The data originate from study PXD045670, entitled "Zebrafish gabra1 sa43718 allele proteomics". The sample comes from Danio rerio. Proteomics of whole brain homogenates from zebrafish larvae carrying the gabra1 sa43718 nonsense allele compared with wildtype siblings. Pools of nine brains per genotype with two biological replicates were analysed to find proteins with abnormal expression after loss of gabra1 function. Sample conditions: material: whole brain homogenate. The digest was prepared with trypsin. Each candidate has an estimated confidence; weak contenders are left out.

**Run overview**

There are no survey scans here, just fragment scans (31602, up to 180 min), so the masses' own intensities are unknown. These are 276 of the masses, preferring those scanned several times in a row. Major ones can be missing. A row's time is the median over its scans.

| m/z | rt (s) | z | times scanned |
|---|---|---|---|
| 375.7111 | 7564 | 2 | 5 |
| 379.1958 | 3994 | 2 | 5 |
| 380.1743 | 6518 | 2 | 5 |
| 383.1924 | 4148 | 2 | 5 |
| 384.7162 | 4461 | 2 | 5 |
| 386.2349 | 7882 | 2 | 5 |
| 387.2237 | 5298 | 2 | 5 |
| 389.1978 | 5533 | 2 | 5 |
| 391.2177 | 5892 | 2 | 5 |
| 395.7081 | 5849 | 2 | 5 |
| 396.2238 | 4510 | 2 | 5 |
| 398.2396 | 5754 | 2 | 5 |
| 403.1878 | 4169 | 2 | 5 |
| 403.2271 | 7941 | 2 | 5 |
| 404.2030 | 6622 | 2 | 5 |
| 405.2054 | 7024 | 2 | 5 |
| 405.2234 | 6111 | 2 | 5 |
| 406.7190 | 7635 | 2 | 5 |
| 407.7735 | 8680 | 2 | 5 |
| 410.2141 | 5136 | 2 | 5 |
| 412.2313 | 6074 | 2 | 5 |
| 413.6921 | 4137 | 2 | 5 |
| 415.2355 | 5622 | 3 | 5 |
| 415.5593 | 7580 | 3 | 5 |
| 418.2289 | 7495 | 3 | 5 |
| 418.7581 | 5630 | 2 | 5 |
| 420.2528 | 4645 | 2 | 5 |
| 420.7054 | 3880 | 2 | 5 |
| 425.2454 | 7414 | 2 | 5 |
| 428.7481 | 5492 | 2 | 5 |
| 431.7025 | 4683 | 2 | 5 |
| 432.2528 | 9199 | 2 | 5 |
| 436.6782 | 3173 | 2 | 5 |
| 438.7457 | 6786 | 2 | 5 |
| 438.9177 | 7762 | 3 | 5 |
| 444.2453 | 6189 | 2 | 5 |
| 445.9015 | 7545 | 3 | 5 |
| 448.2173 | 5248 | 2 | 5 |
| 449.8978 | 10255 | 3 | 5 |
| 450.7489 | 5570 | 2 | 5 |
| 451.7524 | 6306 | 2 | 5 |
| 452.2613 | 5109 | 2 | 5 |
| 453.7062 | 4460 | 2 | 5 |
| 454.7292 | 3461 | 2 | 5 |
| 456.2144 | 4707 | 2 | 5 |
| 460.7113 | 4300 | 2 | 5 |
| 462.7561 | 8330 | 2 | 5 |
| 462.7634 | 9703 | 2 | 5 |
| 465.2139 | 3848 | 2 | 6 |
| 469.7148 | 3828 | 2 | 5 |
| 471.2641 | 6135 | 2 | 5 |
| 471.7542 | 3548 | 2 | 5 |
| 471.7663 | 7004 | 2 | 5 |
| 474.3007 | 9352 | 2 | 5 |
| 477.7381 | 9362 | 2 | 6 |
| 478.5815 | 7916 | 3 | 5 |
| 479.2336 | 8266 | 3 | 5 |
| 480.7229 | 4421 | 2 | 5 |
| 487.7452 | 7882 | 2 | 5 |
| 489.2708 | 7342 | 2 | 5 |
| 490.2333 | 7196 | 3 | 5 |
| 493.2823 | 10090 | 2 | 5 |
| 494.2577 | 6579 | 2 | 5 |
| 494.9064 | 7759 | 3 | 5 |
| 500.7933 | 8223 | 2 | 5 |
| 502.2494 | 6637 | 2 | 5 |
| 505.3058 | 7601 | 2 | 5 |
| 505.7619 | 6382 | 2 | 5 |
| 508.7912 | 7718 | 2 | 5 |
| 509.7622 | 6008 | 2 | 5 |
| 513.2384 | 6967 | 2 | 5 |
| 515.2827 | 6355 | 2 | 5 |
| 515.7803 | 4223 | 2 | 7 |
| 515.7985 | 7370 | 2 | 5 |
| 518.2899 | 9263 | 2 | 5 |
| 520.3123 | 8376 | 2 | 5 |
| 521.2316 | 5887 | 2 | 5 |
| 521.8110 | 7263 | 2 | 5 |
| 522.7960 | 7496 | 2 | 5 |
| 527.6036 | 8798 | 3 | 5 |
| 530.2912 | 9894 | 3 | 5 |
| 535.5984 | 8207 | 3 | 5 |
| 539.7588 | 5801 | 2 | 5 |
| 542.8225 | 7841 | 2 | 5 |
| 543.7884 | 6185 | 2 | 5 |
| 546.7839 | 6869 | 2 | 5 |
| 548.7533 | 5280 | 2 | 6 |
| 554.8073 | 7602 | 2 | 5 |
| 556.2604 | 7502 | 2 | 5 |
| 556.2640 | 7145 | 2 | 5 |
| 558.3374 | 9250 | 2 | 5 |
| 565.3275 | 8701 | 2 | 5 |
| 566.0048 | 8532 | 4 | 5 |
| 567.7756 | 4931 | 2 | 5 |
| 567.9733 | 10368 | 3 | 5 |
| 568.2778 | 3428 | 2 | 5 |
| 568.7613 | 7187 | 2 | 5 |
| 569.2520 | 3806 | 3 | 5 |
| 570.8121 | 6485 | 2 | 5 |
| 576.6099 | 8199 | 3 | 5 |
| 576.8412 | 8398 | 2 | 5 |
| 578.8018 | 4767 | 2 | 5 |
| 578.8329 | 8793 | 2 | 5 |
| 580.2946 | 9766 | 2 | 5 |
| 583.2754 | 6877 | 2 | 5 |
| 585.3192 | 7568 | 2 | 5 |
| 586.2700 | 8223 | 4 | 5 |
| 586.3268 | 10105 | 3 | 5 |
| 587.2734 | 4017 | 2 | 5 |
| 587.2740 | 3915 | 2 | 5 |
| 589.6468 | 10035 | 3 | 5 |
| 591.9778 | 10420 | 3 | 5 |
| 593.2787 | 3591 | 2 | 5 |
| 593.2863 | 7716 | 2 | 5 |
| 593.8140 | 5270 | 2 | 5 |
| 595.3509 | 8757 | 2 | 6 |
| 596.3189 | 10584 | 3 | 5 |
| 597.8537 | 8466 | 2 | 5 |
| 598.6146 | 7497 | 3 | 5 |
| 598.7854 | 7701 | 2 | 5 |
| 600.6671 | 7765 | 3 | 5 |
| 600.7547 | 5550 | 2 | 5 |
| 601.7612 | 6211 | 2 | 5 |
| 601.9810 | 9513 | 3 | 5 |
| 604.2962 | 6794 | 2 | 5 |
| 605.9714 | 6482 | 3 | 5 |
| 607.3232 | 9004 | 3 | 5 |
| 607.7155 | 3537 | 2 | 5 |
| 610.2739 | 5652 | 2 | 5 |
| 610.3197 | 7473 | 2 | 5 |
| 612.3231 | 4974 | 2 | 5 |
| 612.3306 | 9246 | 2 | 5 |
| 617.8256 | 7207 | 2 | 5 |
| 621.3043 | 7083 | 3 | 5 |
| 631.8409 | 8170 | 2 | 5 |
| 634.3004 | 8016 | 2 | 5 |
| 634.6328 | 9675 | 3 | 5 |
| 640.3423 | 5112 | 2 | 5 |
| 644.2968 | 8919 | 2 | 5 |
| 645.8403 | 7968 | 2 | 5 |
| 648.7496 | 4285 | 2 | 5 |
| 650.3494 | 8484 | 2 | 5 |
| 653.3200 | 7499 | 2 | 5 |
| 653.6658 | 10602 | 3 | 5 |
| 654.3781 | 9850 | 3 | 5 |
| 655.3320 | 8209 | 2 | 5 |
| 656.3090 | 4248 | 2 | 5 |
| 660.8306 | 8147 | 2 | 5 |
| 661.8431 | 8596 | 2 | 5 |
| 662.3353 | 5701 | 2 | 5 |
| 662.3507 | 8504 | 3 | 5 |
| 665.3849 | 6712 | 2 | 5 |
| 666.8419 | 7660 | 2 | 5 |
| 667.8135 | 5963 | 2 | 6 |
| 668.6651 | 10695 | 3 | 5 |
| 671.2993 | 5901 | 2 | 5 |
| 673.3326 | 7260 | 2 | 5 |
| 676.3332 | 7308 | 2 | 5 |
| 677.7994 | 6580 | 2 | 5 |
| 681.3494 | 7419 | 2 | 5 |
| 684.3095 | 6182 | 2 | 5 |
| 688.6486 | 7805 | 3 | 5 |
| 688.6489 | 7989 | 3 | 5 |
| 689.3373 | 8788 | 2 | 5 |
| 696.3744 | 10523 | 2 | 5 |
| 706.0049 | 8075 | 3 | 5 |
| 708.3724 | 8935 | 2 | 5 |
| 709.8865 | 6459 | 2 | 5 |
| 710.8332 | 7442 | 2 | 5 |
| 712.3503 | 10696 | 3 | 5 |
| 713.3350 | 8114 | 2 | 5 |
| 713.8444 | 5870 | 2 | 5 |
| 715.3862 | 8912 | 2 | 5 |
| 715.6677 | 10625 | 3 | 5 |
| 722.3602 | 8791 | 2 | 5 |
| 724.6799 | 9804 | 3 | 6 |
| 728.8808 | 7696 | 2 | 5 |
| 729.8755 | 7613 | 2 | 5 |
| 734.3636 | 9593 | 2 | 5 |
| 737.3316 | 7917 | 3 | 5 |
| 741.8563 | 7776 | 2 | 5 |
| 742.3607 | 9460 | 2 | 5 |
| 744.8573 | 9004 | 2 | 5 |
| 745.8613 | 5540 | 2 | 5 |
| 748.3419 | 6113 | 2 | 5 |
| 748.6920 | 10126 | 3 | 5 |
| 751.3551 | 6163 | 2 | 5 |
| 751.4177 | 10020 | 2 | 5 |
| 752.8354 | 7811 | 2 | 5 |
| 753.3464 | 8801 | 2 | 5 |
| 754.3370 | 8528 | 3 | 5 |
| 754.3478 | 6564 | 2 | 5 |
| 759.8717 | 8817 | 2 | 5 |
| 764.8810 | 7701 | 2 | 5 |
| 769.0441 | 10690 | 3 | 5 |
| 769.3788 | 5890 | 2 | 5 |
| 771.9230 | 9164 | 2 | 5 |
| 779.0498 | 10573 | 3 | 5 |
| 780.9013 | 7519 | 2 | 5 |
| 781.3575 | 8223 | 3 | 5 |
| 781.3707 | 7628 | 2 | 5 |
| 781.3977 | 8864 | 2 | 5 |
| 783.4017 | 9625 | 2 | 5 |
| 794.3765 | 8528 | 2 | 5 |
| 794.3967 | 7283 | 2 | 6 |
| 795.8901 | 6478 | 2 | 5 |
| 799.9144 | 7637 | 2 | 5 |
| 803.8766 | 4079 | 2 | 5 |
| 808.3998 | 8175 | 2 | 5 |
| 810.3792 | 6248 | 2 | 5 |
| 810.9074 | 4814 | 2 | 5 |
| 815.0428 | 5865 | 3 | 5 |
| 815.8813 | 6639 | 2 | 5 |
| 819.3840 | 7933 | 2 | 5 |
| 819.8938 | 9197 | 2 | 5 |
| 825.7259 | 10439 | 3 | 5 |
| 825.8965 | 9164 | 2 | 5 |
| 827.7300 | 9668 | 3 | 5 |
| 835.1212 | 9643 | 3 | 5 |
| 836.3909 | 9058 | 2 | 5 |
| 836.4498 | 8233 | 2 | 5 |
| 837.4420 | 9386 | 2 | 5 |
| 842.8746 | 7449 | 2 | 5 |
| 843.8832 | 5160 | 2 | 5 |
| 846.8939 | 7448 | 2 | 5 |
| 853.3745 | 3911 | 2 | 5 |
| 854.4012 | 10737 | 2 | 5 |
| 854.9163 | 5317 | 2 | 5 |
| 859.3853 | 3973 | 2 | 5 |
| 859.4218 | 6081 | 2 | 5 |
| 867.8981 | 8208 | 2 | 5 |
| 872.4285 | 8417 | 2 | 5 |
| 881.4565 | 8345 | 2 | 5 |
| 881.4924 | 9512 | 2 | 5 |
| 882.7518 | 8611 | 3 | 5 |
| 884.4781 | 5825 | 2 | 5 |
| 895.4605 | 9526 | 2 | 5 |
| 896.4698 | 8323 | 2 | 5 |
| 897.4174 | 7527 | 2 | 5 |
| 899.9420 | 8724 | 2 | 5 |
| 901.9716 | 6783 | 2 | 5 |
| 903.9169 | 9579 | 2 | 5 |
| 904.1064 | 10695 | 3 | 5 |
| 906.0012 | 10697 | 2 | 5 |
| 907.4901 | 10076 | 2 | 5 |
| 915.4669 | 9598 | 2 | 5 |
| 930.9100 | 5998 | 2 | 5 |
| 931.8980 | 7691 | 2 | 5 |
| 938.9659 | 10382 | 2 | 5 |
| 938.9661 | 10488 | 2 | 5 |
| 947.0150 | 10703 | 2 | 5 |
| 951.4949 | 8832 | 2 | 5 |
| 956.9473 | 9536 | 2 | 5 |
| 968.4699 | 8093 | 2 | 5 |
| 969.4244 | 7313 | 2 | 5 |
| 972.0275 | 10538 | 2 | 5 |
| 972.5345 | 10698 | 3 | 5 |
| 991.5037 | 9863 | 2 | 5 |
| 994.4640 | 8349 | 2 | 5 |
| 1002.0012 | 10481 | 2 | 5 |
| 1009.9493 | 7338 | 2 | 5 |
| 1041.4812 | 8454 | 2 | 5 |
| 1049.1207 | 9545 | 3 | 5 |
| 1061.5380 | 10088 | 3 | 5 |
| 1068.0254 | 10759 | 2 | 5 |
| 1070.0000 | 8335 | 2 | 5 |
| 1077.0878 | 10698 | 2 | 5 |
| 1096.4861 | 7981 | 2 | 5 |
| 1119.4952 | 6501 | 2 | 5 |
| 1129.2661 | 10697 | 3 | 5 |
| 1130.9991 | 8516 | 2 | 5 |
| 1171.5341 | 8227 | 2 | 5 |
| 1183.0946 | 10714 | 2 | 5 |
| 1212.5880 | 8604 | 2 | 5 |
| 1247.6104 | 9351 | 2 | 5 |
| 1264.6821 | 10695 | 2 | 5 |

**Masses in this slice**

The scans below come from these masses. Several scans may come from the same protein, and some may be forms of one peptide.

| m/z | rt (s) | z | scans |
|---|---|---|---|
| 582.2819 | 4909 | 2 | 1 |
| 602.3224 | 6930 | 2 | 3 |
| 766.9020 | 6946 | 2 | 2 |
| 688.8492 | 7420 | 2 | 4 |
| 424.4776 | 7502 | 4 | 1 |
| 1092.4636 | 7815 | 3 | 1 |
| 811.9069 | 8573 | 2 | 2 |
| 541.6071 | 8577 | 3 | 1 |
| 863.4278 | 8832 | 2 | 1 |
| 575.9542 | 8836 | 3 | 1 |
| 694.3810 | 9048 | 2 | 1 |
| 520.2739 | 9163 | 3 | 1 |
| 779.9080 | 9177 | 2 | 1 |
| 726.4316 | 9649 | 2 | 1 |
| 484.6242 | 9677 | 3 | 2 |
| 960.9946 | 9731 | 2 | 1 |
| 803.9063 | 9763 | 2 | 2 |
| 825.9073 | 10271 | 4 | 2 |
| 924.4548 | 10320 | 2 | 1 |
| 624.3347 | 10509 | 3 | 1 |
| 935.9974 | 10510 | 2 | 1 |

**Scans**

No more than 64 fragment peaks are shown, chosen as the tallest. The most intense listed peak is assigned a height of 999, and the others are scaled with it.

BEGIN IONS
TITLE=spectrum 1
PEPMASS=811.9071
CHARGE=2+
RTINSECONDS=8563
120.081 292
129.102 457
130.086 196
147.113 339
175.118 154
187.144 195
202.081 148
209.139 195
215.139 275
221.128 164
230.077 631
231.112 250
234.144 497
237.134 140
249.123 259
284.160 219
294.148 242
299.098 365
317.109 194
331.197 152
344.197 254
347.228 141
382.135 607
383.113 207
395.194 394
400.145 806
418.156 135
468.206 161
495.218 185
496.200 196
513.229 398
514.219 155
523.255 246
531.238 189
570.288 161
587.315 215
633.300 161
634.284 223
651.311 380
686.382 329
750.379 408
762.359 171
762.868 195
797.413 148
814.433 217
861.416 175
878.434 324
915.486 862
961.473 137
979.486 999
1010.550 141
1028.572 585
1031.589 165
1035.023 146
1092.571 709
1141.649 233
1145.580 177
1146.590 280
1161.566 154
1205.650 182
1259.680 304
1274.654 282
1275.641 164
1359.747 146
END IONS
Interpreted peaks: y1-H2O at 129.102; y1-NH3 at 130.086; y1 at 147.113; int(TL-CO) at 187.144; a2 at 202.081; int(TL) at 215.139; b2 at 230.077; y2 at 294.148; b3-H2O at 299.098; b3 at 317.109; y3-CH4SO at 331.197; y3 at 395.194; b4-H2O at 400.145; b4 at 418.156; b5-H2O at 513.229; y4 at 523.255; b5 at 531.238; y5-CH4SO at 587.315; y5-H2O at 633.300; y5-NH3 at 634.284; y5 at 651.311; y6-CH4SO at 686.382; y6 at 750.379; y7-NH3 at 861.416; y7 at 878.434; y8-CH4SO at 915.486; y8-H2O at 961.473; y8 at 979.486; y9-CH4SO at 1028.572; y9 at 1092.571; y10-CH4SO at 1141.649; y10 at 1205.650
Putative peptide: DNSTLLTQVQQTM[Oxidation]K
Reliability: very high, 99%

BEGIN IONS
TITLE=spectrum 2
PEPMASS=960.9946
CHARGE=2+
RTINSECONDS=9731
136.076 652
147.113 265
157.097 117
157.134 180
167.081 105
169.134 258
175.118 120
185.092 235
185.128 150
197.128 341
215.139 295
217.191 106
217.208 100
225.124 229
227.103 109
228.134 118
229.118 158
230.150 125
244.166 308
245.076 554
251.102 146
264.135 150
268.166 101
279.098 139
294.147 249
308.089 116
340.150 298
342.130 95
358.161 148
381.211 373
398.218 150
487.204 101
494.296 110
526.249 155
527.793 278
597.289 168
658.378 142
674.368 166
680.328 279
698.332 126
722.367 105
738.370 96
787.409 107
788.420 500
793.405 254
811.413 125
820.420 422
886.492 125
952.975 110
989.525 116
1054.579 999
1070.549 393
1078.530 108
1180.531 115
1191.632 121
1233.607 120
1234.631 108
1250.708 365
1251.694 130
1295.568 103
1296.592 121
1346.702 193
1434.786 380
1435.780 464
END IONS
Interpreted peaks: y1 at 147.113; a2 at 215.139; b2-H2O at 225.124; y2 at 244.166; int(VPA) at 268.166; b3-H2O at 340.150; int(DEP) at 342.130; b3 at 358.161; int(PSPV) at 381.211; b4 at 487.204; int(PAVEE) at 526.249; y10++ at 527.793; int(PAVEEA) at 597.289; y6 at 658.378; y8 at 886.492; y10 at 1054.579; y12 at 1250.708; y14 at 1434.786; y14 isotope at 1435.780
Putative peptide: ELDEPSPVPAVEEATLPK
Reliability: very high, 99%

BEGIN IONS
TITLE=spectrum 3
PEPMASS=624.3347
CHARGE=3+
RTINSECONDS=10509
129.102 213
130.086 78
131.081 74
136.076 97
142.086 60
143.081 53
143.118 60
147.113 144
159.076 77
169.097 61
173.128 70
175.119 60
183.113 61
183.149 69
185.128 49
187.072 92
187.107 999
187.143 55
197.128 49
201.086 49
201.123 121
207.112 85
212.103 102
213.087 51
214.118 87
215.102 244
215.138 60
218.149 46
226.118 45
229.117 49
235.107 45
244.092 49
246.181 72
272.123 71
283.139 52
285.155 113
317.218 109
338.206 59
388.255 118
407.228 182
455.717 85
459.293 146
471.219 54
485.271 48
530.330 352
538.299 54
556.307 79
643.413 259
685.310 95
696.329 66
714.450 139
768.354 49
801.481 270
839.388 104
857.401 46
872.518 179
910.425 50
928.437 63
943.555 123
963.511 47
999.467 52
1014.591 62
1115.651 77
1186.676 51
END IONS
Interpreted peaks: y1-H2O at 129.102; y1-NH3 at 130.086; int(AS-CO) at 131.081; int(AA) at 143.081; y1 at 147.113; int(AS) at 159.076; int(LA) at 185.128; int(GE) at 187.072; a2 at 187.107; int(AAA) at 214.118; b2 at 215.102; int(GEG) at 244.092; y2 at 246.181; b3 at 272.123; int(GNL) at 285.155; y3 at 317.218; y4 at 388.255; y5 at 459.293; y6 at 530.330; y7 at 643.413; b7 at 685.310; y8 at 714.450; y9 at 801.481; b9-H2O at 839.388; b9 at 857.401; y10 at 872.518; b10-H2O at 910.425; b10 at 928.437; y11 at 943.555; b11 at 999.467; y12 at 1014.591; y14 at 1186.676
Putative peptide: DVGEGNLATAAASALAAAAVK
Reliability: very high, 99%

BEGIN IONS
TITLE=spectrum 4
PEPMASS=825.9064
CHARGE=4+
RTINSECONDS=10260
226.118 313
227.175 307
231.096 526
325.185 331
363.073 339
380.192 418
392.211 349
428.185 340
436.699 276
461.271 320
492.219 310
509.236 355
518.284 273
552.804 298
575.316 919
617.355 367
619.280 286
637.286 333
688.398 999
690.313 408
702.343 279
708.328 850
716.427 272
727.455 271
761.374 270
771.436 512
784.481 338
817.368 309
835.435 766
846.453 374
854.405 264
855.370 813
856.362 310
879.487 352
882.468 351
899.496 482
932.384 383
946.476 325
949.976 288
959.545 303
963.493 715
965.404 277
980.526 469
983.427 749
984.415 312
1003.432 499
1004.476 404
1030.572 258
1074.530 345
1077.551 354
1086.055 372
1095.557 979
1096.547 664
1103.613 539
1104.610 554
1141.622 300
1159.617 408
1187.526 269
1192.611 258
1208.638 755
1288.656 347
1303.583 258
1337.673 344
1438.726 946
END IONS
Interpreted peaks: int(LL) at 227.175; b3 at 380.192; b7++ at 428.185; y4 at 461.271; b8++ at 492.219; b4 at 509.236; y5 at 575.316; b5-H2O at 619.280; b5 at 637.286; y6 at 688.398; b6-H2O at 690.313; b6 at 708.328; y13++ at 761.374; y7-CH4SO at 771.436; y7 at 835.435; b7 at 855.370; y8-CH4SO at 899.496; y8-NH3 at 946.476; y8 at 963.493; b8-H2O at 965.404; b8 at 983.427; b17++ at 1004.476; y9-NH3 at 1074.530; y19-NH3++ at 1077.551; y19++ at 1086.055; b19-H2O++ at 1096.547; b10 at 1187.526; y10 at 1192.611
Putative peptide: ELHEQAM[Oxidation]QFGQLLTHLDTTQQM[Oxidation]INNSLK
Reliability: very high, 99%
Probably mixed in: NSYEEALDQLETLK (2+), giving y7 at 846.453; y8 at 959.545; y9 at 1030.572; y10 at 1159.617; y11 at 1288.656

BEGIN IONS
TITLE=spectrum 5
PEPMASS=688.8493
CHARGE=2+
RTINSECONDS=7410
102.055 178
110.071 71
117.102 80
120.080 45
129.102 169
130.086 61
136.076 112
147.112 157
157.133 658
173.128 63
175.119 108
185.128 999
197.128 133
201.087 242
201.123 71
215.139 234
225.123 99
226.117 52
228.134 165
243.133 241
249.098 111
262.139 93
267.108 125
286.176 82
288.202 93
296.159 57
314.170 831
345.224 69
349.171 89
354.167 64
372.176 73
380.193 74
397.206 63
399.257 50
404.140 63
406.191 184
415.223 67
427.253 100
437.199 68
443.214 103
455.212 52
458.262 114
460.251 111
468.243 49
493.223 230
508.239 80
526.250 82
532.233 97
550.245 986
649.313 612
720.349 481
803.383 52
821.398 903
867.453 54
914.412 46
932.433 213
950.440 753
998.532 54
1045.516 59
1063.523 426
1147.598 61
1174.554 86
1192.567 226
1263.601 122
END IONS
Interpreted peaks: immonium E at 102.055; y1-H2O at 129.102; y1-NH3 at 130.086; y1 at 147.112; a2 at 157.133; b2 at 185.128; int(AE) at 201.087; int(EL-CO) at 215.139; int(EL-H2O) at 225.123; int(AVG) at 228.134; int(EL) at 243.133; y2 at 262.139; a3 at 286.176; b3-H2O at 296.159; b3 at 314.170; y3 at 349.171; int(ELE-H2O) at 354.167; int(ELE) at 372.176; a4 at 399.257; y4 at 406.191; b4 at 427.253; int(AELE) at 443.214; y5 at 493.223; y6-H2O at 532.233; y6 at 550.245; y7 at 649.313; y8 at 720.349; y9-H2O at 803.383; y9 at 821.398; y10-H2O at 932.433; y10 at 950.440; y11-H2O at 1045.516; y11 at 1063.523; y12-H2O at 1174.554; y12 at 1192.567; y13 at 1263.601
Putative peptide: LAELETAVGSGSDK
Reliability: very high, 99%

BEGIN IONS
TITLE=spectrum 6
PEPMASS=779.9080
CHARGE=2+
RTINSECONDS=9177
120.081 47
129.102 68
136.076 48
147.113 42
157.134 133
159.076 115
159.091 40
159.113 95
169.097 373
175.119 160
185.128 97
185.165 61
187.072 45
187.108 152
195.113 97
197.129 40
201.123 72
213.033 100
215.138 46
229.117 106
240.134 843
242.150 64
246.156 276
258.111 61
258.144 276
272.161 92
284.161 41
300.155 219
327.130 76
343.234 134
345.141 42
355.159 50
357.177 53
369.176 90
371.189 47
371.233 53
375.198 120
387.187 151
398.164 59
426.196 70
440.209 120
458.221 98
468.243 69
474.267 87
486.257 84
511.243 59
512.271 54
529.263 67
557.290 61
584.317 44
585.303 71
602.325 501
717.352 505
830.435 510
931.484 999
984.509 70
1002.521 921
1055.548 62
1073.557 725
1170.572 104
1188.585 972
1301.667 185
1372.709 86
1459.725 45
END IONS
Interpreted peaks: int(AL-CO) at 157.134; int(SA) at 159.076; a2 at 159.113; b2-H2O at 169.097; y1 at 175.119; int(AL) at 185.128; int(DA) at 187.072; b2 at 187.108; int(TL-H2O) at 197.129; int(LD-CO) at 201.123; int(TL) at 215.138; int(LD) at 229.117; b3-H2O at 240.134; y2 at 246.156; int(DAA) at 258.111; b3 at 258.144; int(SAL) at 272.161; int(ALD) at 300.155; a4 at 343.234; int(LDQ) at 357.177; b4 at 371.233; y3 at 375.198; int(SALD) at 387.187; int(TLDQ) at 458.221; b5-H2O at 468.243; y4 at 474.267; b5 at 486.257; b6 at 557.290; y5-H2O at 584.317; y5-NH3 at 585.303; y5 at 602.325; y6 at 717.352; y7 at 830.435; y8 at 931.484; y9-H2O at 984.509; y9 at 1002.521; y10-H2O at 1055.548; y10 at 1073.557; y11-H2O at 1170.572; y11 at 1188.585; y12 at 1301.667; y13 at 1372.709; y14 at 1459.725
Putative peptide: VSALDAATLDQVEAR
Reliability: very high, 99%

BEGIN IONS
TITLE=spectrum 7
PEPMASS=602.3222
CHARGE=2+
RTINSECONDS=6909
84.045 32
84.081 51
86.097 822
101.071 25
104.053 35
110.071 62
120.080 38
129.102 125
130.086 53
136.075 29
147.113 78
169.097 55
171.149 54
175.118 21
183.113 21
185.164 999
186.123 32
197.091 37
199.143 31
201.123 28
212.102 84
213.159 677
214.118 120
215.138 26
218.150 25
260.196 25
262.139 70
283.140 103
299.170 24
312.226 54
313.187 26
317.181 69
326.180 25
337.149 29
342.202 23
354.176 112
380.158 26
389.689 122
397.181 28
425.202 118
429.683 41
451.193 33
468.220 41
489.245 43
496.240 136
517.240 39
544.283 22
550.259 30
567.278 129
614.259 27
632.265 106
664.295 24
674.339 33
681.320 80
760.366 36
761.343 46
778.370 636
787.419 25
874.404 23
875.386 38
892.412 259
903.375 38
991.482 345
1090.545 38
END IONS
Interpreted peaks: immonium K-NH3 at 84.081; immonium L/I at 86.097; y1-H2O at 129.102; y1-NH3 at 130.086; immonium Y at 136.075; y1 at 147.113; int(VV-CO) at 171.149; a2 at 185.164; int(VN-CO) at 186.123; int(VV) at 199.143; int(NP) at 212.102; b2 at 213.159; int(VN) at 214.118; y2 at 262.139; int(PNA) at 283.140; b3 at 312.226; int(VVN) at 313.187; int(PNAA) at 354.176; y7++ at 389.689; int(NPNA) at 397.181; y3 at 425.202; y4 at 496.240; int(PNAAY) at 517.240; y5 at 567.278; int(PNAAYD) at 632.265; y6-NH3 at 664.295; y6 at 681.320; y7-H2O at 760.366; y7-NH3 at 761.343; y7 at 778.370; y8-H2O at 874.404; y8-NH3 at 875.386; y8 at 892.412; y9 at 991.482; y10 at 1090.545
Putative peptide: IVVNPNAAYDK
Reliability: very high, 99%

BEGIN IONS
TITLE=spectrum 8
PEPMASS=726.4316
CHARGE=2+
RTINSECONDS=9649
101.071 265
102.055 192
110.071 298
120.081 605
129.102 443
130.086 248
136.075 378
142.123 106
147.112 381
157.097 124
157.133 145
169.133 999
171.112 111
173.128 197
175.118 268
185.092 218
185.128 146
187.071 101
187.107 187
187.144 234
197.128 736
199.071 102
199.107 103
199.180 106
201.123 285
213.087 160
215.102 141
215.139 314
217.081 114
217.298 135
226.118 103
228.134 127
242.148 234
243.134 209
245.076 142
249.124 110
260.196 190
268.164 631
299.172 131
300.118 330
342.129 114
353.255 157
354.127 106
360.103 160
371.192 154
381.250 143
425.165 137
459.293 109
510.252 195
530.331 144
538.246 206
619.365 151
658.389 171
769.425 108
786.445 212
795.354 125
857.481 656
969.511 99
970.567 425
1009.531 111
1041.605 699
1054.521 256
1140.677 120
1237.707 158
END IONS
Interpreted peaks: immonium Q at 101.071; y1-H2O at 129.102; y1-NH3 at 130.086; y1 at 147.112; a2 at 187.144; b2-H2O at 197.128; b2 at 215.139; y2 at 260.196; int(PVA) at 268.164; int(PVAL) at 381.250; y4 at 459.293; y5 at 530.331; y12++ at 619.365; y6 at 658.389; y7-NH3 at 769.425; y7 at 786.445; y8 at 857.481; y9 at 970.567; y10 at 1041.605; y11 at 1140.677
Putative peptide: LTPVALAQQAAQLK
Reliability: very high, 99%

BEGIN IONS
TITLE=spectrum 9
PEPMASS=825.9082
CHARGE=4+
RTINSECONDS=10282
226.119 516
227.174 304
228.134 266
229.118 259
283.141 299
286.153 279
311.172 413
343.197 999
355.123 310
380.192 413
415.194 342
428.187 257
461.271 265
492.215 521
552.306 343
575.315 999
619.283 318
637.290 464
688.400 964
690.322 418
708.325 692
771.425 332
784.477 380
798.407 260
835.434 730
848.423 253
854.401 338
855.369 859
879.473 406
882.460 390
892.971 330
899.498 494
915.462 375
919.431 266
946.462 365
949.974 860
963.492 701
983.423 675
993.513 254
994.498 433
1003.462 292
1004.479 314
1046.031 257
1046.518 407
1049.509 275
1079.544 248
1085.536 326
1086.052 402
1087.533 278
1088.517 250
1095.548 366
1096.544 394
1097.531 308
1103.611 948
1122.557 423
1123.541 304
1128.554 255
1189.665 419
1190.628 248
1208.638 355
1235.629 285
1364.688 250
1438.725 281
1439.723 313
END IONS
The same precursor as scan 4 and at about the same time. Shared peaks include that scan's b8++, b17++, y4, y5, y6, y7, y8 and y19++.
Interpreted peaks: b3 at 380.192; b7++ at 428.187; y4 at 461.271; b8++ at 492.215; y5 at 575.315; b5-H2O at 619.283; b5 at 637.290; y6 at 688.400; b6-H2O at 690.322; b6 at 708.325; y7 at 835.434; b7 at 855.369; y8-CH4SO at 899.498; b8-CH4SO at 919.431; y8-NH3 at 946.462; y8 at 963.492; b8 at 983.423; y17++ at 993.513; b17++ at 1004.479; y19++ at 1086.052
Putative peptide: ELHEQAM[Oxidation]QFGQLLTHLDTTQQM[Oxidation]INNSLK
Reliability: high, 90%

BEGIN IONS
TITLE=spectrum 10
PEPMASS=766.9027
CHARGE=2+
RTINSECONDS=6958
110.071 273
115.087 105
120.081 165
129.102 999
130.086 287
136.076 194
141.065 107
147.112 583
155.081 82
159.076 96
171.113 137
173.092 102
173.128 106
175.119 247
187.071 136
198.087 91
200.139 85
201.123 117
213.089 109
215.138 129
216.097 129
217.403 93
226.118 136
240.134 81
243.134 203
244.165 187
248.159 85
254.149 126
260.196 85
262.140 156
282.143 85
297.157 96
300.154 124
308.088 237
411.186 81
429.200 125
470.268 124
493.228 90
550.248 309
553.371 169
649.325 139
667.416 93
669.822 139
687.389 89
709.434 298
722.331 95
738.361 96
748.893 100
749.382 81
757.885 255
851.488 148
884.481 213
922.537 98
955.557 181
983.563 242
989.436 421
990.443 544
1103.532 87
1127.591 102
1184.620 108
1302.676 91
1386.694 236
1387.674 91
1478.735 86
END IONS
Relative to scan 5, the neutral mass is about 156.11 Da heavier. The peaks in common include that scan's y1, y2, y5, y6 and y7. Shifted by that mass: scan 5's b3 to 470.268 (b4 here).
Interpreted peaks: y1-H2O at 129.102; y1-NH3 at 130.086; y1 at 147.112; y2 at 262.140; b4 at 470.268; y5 at 493.228; y6 at 550.248; y7 at 649.325; prec-H2O++ at 757.885; b8 at 884.481; a9 at 955.557; b9 at 983.563; b11 at 1127.591; b12 at 1184.620; b14 at 1386.694
Putative peptide: RLAELETAVGSGSDK
Reliability: very high, 99%

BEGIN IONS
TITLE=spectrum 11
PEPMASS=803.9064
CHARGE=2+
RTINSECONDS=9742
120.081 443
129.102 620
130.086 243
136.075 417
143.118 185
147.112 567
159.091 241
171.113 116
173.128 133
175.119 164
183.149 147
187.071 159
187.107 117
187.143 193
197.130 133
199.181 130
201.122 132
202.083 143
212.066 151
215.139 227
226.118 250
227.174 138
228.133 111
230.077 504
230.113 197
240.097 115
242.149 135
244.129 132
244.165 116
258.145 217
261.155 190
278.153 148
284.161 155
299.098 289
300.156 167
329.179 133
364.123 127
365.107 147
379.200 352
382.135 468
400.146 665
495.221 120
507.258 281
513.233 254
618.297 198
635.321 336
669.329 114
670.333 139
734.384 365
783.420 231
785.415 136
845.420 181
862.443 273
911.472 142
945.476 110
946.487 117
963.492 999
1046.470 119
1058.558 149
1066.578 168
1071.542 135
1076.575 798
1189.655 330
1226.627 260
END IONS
Relative to scan 1, this peptide measures about 16.00 Da lighter. The peaks in common include scan 1's b2 and y1. Shifted by that mass: scan 1's y2 to 278.153, y3 to 379.200, y4 to 507.258, y5 to 635.321, y6 to 734.384.
Interpreted peaks: y1-H2O at 129.102; y1-NH3 at 130.086; y1 at 147.112; int(TL-CO) at 187.143; int(TL-H2O) at 197.130; int(LL-CO) at 199.181; a2 at 202.083; b2-H2O at 212.066; int(TL) at 215.139; int(LL) at 227.174; int(QV) at 228.133; b2 at 230.077; int(TQ) at 230.113; y2 at 278.153; b3-H2O at 299.098; int(TQV) at 329.179; y3 at 379.200; b4-H2O at 400.146; y4 at 507.258; b5-H2O at 513.233; y5 at 635.321; y6 at 734.384; y7-NH3 at 845.420; y7 at 862.443; y8-H2O at 945.476; y8-H2O isotope at 946.487; y8 at 963.492; y9-H2O at 1058.558; y9 at 1076.575; y10 at 1189.655
Putative peptide: DNSTLLTQVQQTMK
Reliability: very high, 99%

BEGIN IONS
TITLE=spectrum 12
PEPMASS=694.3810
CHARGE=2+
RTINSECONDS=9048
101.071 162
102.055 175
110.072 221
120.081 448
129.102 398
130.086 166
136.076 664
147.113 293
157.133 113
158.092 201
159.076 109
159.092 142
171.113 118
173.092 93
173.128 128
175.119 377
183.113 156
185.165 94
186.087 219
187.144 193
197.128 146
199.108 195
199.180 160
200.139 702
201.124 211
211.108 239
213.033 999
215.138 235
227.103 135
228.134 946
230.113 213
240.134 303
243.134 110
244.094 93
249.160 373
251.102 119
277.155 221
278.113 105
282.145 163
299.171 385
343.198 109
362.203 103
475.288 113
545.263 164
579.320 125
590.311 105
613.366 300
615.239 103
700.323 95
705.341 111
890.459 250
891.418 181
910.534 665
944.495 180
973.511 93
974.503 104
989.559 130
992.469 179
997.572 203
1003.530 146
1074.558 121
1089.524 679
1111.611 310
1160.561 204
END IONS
Interpreted peaks: immonium E at 102.055; immonium Y at 136.076; y1-NH3 at 158.092; y1 at 175.119; a2 at 249.160; b2 at 277.155; y5 at 613.366; y8 at 910.534; y9 at 997.572; y10 at 1111.611
Putative peptide: IYNSPSLPVIER
Reliability: high, 90%
Probably mixed in: NLAPTWDDLSQK (2+), giving y1 at 147.113; b2 at 228.134; b3 at 299.171; y3 at 362.203; y4 at 475.288; y5 at 590.311; y6 at 705.341; y7 at 891.418; y8 at 992.469; y9 at 1089.524; y10 at 1160.561

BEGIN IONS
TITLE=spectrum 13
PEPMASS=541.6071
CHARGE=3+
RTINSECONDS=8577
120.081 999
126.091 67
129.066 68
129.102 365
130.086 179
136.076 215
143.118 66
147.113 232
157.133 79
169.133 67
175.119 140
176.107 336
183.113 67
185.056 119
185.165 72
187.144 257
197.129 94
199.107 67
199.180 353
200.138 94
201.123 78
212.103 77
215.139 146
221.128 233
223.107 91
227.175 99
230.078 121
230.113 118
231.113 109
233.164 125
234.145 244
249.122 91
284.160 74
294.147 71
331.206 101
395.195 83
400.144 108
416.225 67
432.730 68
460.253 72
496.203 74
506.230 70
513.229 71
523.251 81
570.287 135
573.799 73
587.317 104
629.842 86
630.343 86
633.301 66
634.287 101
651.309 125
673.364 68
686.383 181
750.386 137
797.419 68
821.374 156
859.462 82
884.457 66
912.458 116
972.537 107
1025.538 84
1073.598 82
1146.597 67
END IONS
The same neutral mass as scan 1, at another charge and at about the same time. Shared peaks include that scan's b2, y1, y2, y3, y4, y5 and y6.
Interpreted peaks: y1-H2O at 129.102; y1-NH3 at 130.086; y1 at 147.113; b2 at 230.078; y2 at 294.147; y3 at 395.195; b4-H2O at 400.144; y4-NH3 at 506.230; b5-H2O at 513.229; y4 at 523.251; y5-CH4SO at 587.317; y5-H2O at 633.301; y5-NH3 at 634.287; y5 at 651.309; y6-CH4SO at 686.383; y6 at 750.386
Putative peptide: DNSTLLTQVQQTM[Oxidation]K
Reliability: very high, 99%

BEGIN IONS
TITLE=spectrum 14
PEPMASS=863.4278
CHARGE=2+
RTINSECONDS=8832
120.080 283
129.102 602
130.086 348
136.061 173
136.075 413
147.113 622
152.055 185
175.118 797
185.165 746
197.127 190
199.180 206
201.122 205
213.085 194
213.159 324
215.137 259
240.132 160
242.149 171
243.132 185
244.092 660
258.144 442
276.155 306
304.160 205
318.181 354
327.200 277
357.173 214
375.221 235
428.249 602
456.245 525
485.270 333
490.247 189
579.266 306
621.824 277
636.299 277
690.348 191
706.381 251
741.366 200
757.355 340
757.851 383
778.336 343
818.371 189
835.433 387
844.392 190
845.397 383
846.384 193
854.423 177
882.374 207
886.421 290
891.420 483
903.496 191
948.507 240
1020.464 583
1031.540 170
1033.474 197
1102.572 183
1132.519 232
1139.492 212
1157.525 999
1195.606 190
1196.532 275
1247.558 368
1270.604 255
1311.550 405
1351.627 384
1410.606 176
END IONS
Interpreted peaks: y1-H2O at 129.102; y1-NH3 at 130.086; y1 at 147.113; a2 at 185.165; b2 at 213.159; int(EI-CO) at 215.137; int(EI) at 243.132; int(NE) at 244.092; y2-H2O at 258.144; y2 at 276.155; b3 at 327.200; int(NEI) at 357.173; y3 at 375.221; b4 at 456.245; y4 at 490.247; y9++ at 579.266; b6 at 706.381; y12++ at 757.355; y12++ isotope at 757.851; y6 at 778.336; b7 at 835.433; prec-H2O++ at 854.423; y7 at 891.420; b8 at 948.507; y8 at 1020.464; y9 at 1157.525; y10 at 1270.604; b11 at 1351.627
Putative peptide: LVNEIHELC[Carbamidomethyl]QDVEK
Reliability: very high, 99%
Probably mixed in: FGIVDYM[Oxidation]SDQAGPPSK (2+), giving b3 at 318.181; y4 at 428.249; y5 at 485.270; y9 at 886.421; y12 at 1311.550

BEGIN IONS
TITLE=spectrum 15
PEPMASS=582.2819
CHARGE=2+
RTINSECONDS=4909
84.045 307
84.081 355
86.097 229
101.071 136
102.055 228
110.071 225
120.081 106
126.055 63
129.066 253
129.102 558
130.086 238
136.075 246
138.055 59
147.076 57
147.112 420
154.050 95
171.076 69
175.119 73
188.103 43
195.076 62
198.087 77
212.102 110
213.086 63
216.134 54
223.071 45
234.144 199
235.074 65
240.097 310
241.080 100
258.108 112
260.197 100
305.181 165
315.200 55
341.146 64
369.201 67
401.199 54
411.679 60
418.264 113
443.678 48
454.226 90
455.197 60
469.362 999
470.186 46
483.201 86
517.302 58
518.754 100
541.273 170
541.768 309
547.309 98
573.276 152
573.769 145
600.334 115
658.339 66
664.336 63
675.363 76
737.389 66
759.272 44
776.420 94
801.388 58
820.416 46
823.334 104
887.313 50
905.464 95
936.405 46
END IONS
Interpreted peaks: immonium E-H2O at 84.045; immonium K-NH3 at 84.081; immonium L/I at 86.097; a1 at 101.071; immonium E at 102.055; immonium H at 110.071; immonium F at 120.081; y1-H2O at 129.102; y1-NH3 at 130.086; y1 at 147.112; a2 at 188.103; b2-H2O at 198.087; y2 at 260.197; y6-CH4SO++ at 369.201; y6++ at 401.199; b7-H2O++ at 443.678; b4-NH3 at 483.201; y4 at 517.302; prec-H2O++ at 573.276; prec-NH3++ at 573.769; y5-CH4SO at 600.334; y5 at 664.336; y6-CH4SO at 737.389; b6-NH3 at 759.272; y6 at 801.388
Putative peptide: QSFHM[Oxidation]EQLK
Reliability: high, 90%
Probably mixed in: EQETQELASK (2+), giving y2 at 234.144; b2 at 258.108; y3 at 305.181; y4 at 418.264; y5 at 547.309; y6 at 675.363

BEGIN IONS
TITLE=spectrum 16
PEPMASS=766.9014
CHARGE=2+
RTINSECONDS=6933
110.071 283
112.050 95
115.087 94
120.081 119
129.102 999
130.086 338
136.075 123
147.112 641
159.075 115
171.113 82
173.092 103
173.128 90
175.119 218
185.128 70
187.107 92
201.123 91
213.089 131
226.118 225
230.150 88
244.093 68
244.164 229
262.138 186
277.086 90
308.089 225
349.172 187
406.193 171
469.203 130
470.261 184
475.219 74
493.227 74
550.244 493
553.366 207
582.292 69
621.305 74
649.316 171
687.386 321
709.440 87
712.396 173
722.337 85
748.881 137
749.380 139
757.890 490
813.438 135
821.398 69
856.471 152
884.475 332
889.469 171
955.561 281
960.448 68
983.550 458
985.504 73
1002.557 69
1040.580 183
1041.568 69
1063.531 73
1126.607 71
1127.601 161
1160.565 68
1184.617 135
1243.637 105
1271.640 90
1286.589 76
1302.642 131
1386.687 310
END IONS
The same precursor as scan 10 and at about the same time. The peaks in common include scan 10's b11, b12, b14, y1, y2, y5, y6 and y7.
Interpreted peaks: y1-H2O at 129.102; y1-NH3 at 130.086; y1 at 147.112; int(AV) at 171.113; int(TA) at 173.092; int(LA) at 185.128; y2 at 262.138; y3 at 349.172; y4 at 406.193; y5-H2O at 475.219; y5 at 493.227; y6 at 550.244; y7 at 649.316; b6 at 712.396; prec-H2O++ at 757.890; b7 at 813.438; y9 at 821.398; b8 at 884.475; a9 at 955.561; b9 at 983.550; b10 at 1040.580; y11 at 1063.531; b11 at 1127.601; b12 at 1184.617; b13 at 1271.640; b14 at 1386.687
Putative peptide: RLAELETAVGSGSDK
Reliability: very high, 99%

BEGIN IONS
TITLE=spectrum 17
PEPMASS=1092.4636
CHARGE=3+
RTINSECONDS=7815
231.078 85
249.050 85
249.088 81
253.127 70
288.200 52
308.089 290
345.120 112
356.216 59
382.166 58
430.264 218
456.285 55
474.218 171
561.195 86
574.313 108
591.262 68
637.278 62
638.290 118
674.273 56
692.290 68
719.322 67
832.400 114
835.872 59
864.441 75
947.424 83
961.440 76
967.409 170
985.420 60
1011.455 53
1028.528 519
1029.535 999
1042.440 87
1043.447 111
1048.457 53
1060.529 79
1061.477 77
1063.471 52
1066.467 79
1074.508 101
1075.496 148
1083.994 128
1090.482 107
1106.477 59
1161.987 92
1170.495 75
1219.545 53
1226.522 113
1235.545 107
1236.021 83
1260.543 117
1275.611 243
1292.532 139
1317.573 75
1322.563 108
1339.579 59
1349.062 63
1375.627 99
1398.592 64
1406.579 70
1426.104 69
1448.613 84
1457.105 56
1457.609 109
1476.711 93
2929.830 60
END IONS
Interpreted peaks: b4-H2O at 345.120; y4 at 430.264; b6-H2O at 561.195; y6 at 574.313; y12++ at 638.290; b7-H2O at 674.273; b7 at 692.290; y8 at 832.400; y9 at 961.440; y10 at 1090.482; y20++ at 1106.477; y21-NH3++ at 1161.987; y21++ at 1170.495; y22-NH3++ at 1226.522; y12 at 1275.611; y23++ at 1292.532; y24++ at 1349.062; y25++ at 1406.579; y26-NH3++ at 1448.613; y26++ at 1457.105; y26++ isotope at 1457.609
Putative peptide: GGTM[Oxidation]TDLDEQEDESM[Oxidation]ETVGKEEEEGSPSVK
Reliability: high, 90%

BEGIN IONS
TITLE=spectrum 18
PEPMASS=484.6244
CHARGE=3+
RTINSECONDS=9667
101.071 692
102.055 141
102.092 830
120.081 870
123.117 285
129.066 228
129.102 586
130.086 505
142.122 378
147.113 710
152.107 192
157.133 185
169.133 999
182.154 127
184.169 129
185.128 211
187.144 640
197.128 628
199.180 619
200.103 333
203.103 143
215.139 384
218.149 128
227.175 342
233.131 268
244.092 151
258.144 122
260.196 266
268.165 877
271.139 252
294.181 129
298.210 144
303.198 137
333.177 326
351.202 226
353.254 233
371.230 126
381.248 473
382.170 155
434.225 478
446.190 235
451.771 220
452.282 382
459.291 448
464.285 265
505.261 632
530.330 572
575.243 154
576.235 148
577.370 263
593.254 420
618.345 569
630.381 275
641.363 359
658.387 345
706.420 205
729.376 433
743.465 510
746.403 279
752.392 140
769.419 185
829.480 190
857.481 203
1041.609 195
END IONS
Same neutral mass as scan 8, at another charge and at about the same time. The peaks in common include that scan's b2, y1, y2, y4, y5, y6, y8 and y10.
Interpreted peaks: immonium Q at 101.071; y1-H2O at 129.102; y1-NH3 at 130.086; y1 at 147.113; a2 at 187.144; b2-H2O at 197.128; b2 at 215.139; y2 at 260.196; int(PVA) at 268.165; int(QAA) at 271.139; b3-H2O at 294.181; y3-NH3 at 371.230; int(PVAL) at 381.248; y4 at 459.291; b5-H2O at 464.285; y5 at 530.330; b6-H2O at 577.370; y6-NH3 at 641.363; y6 at 658.387; y7-NH3 at 769.419; y8 at 857.481; y10 at 1041.609
Putative peptide: LTPVALAQQAAQLK
Reliability: very high, 99%
Probably mixed in: TTENFLQLATGEK (3+), giving b2 at 203.103; y3 at 333.177; y4 at 434.225; b4 at 446.190; y5 at 505.261; b5 at 593.254; y6 at 618.345; y7 at 746.403

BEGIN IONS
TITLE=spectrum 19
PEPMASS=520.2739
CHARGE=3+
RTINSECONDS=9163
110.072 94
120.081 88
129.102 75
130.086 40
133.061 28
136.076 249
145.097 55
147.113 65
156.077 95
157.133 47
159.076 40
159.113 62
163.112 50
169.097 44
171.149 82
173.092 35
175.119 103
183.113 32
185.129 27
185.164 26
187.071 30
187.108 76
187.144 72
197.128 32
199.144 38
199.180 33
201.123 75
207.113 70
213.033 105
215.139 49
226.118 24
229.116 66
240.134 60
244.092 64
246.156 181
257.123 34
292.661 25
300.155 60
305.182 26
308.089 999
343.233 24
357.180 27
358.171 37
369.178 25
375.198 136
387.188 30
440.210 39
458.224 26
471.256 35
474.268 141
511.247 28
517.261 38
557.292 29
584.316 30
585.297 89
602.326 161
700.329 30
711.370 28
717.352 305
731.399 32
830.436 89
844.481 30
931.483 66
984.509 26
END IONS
The same neutral mass as scan 6, in a different charge state and at about the same time. Shared peaks include that scan's y1, y2, y3, y4, y5, y6, y7 and y8.
Interpreted peaks: a2 at 159.113; b2-H2O at 169.097; y1 at 175.119; b2 at 187.108; b3-H2O at 240.134; y2 at 246.156; y5-H2O++ at 292.661; int(ALD) at 300.155; y3-NH3 at 358.171; y3 at 375.198; int(SALD) at 387.188; int(TLDQ) at 458.224; y4 at 474.268; b6 at 557.292; y5-H2O at 584.316; y5-NH3 at 585.297; y5 at 602.326; y6-NH3 at 700.329; b8-H2O at 711.370; y6 at 717.352; y7 at 830.436; y8 at 931.483; y9-H2O at 984.509
Putative peptide: VSALDAATLDQVEAR
Reliability: very high, 99%

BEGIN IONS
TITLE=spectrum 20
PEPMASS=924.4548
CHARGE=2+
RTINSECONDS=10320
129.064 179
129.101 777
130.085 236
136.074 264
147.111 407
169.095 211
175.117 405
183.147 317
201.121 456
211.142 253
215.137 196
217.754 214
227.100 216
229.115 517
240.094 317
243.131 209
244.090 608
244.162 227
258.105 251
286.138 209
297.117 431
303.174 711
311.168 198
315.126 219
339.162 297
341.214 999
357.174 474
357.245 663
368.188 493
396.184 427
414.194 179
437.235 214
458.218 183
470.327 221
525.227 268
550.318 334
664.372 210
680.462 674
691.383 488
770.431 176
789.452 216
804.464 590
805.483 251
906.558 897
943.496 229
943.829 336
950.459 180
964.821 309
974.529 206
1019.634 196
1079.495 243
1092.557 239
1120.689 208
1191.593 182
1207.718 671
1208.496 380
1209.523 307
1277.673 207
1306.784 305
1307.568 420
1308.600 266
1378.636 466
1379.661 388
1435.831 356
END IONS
Interpreted peaks: y1 at 175.117; b2 at 244.090; y2 at 303.174; b3-H2O at 339.162; b3 at 357.174; y8 at 950.459; y9 at 1079.495; y12 at 1378.636
Putative peptide: ENLLAVEENFSALDQR
Reliability: high, 90%

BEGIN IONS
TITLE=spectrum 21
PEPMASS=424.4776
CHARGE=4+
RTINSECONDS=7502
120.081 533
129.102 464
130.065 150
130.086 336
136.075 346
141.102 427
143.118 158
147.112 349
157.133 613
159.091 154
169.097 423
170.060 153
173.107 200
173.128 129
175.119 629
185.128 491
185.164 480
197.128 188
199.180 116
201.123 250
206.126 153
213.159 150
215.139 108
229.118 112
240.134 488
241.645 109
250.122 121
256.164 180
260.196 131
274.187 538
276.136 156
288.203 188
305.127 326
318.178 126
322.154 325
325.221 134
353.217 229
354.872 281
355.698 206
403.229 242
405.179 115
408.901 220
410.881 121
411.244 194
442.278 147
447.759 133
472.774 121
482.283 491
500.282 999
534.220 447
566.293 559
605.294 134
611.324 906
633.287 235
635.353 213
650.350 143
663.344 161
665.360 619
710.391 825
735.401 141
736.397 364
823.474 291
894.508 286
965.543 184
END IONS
Interpreted peaks: y1 at 175.119; y3++ at 206.126; int(PAA) at 240.134; y4++ at 241.645; int(AAL) at 256.164; y2 at 274.187; b2 at 276.136; int(PAAL) at 353.217; y10+++ at 354.872; y6++ at 355.698; b3 at 405.179; y3 at 411.244; y8++ at 447.759; y4 at 482.283; b4 at 534.220; a5 at 605.294; y5 at 611.324; b5 at 633.287; y6 at 710.391; y7 at 823.474; y8 at 894.508; y9 at 965.543
Putative peptide: M[Oxidation]KEEVPAALVEAHVR
Reliability: very high, 99%

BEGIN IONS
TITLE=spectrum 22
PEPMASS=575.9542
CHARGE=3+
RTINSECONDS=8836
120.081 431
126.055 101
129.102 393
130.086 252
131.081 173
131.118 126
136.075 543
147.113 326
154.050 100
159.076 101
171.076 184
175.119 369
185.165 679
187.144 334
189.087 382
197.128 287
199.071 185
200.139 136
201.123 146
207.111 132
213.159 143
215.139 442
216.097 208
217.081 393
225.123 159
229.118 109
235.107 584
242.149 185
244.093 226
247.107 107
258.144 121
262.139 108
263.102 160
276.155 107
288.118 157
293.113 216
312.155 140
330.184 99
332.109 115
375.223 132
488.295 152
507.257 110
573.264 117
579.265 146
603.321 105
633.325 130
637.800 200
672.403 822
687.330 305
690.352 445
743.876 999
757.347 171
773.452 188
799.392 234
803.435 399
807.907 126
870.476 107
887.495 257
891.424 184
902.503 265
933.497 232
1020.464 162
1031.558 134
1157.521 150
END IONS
Same neutral mass as scan 14, at another charge and at about the same time. Recurring here: that scan's y1, y2, y3, y7, y8, y9, y9++ and y12++.
Interpreted peaks: y1-H2O at 129.102; y1-NH3 at 130.086; y1 at 147.113; a2 at 185.165; b2 at 213.159; y2-H2O at 258.144; y2 at 276.155; y3 at 375.223; y9++ at 579.265; y12++ at 757.347; y7 at 891.424; y8 at 1020.464; y9 at 1157.521
Putative peptide: LVNEIHELC[Carbamidomethyl]QDVEK
Reliability: very high, 99%

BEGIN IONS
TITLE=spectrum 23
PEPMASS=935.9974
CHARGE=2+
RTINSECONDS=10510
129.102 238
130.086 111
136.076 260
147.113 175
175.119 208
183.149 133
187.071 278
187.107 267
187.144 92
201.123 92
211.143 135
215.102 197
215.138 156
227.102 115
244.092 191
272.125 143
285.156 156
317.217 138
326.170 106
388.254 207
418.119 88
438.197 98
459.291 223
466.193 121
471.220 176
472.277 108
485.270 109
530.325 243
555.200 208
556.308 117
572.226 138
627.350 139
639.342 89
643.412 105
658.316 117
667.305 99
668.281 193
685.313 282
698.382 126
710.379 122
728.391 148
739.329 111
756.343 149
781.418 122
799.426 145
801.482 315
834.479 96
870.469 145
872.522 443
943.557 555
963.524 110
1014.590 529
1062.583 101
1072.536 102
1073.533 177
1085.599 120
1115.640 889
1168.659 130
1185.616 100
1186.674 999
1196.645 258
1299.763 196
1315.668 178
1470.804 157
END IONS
Same neutral mass as scan 3, in a different charge state and at about the same time. Shared peaks include scan 3's y5, y6, y7, y9, y10, y11, y12 and y14.
Interpreted peaks: y1-H2O at 129.102; y1-NH3 at 130.086; y1 at 147.113; int(GE) at 187.071; a2 at 187.107; b2 at 215.102; int(GEG) at 244.092; b3 at 272.125; int(GNL) at 285.156; y3 at 317.217; y4 at 388.254; y5 at 459.291; y11++ at 472.277; y6 at 530.325; b6-NH3 at 555.200; b6 at 572.226; y7 at 643.412; b7-H2O at 667.305; b7-NH3 at 668.281; b7 at 685.313; b8-NH3 at 739.329; b8 at 756.343; y9 at 801.482; y10 at 872.522; y11 at 943.557; y12 at 1014.590; y13 at 1115.640; y14-H2O at 1168.659; y14 at 1186.674; y15 at 1299.763; y17 at 1470.804
Putative peptide: DVGEGNLATAAASALAAAAVK
Reliability: very high, 99%

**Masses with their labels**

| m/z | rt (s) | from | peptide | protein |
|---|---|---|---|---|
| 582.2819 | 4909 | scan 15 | QSFHM[Oxidation]EQLK | smarcc2 |
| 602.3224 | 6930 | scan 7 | IVVNPNAAYDK | dctn2 |
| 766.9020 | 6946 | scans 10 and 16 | RLAELETAVGSGSDK | dctn2 |
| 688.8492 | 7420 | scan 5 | LAELETAVGSGSDK | dctn2 |
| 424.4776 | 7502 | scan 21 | M[Oxidation]KEEVPAALVEAHVR | smarcc2 |
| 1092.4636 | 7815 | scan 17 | GGTM[Oxidation]TDLDEQEDESM[Oxidation]ETVGKEEEEGSPSVK | smarcc2 |
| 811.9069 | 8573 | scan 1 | DNSTLLTQVQQTM[Oxidation]K | dctn2 |
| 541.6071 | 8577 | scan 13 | DNSTLLTQVQQTM[Oxidation]K | dctn2 |
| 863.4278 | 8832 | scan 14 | LVNEIHELC[Carbamidomethyl]QDVEK | dctn2 |
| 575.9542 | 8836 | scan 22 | LVNEIHELC[Carbamidomethyl]QDVEK | dctn2 |
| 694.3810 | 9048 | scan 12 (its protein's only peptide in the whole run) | IYNSPSLPVIER | mcamb (rests on one peptide) |
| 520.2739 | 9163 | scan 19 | VSALDAATLDQVEAR | dctn2 |
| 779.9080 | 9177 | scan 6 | VSALDAATLDQVEAR | dctn2 |
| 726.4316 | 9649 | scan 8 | LTPVALAQQAAQLK | dctn2 |
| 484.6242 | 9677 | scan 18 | LTPVALAQQAAQLK | dctn2 |
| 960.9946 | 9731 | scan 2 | ELDEPSPVPAVEEATLPK | smarcc2 |
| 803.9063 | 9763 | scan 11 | DNSTLLTQVQQTMK | dctn2 |
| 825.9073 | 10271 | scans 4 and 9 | ELHEQAM[Oxidation]QFGQLLTHLDTTQQM[Oxidation]INNSLK | dctn2 |
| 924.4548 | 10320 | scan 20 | ENLLAVEENFSALDQR | dctn2 |
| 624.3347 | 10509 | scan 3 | DVGEGNLATAAASALAAAAVK | smarcc2 |
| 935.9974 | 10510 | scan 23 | DVGEGNLATAAASALAAAAVK | smarcc2 |

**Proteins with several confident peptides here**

- Scans 1, 4, 5, 6, 7, 8, 9, 10, 11, 13, 14, 16, 18, 19, 20 and 22: 9 peptides of Dynactin subunit 2 (dctn2, Q7T3H1). These scans cover residues 48-58, 108-121, 135-148, 234-248, 272-286 and 342-399 of its 405 residues.
- Scans 2, 3, 15, 17, 21 and 23: 5 peptides of SWI/SNF complex subunit SMARCC2 (smarcc2, A0A8M9Q5E9). These scans cover residues 341-358, 372-401, 700-714, 844-864 and 924-932 of its 1036 residues.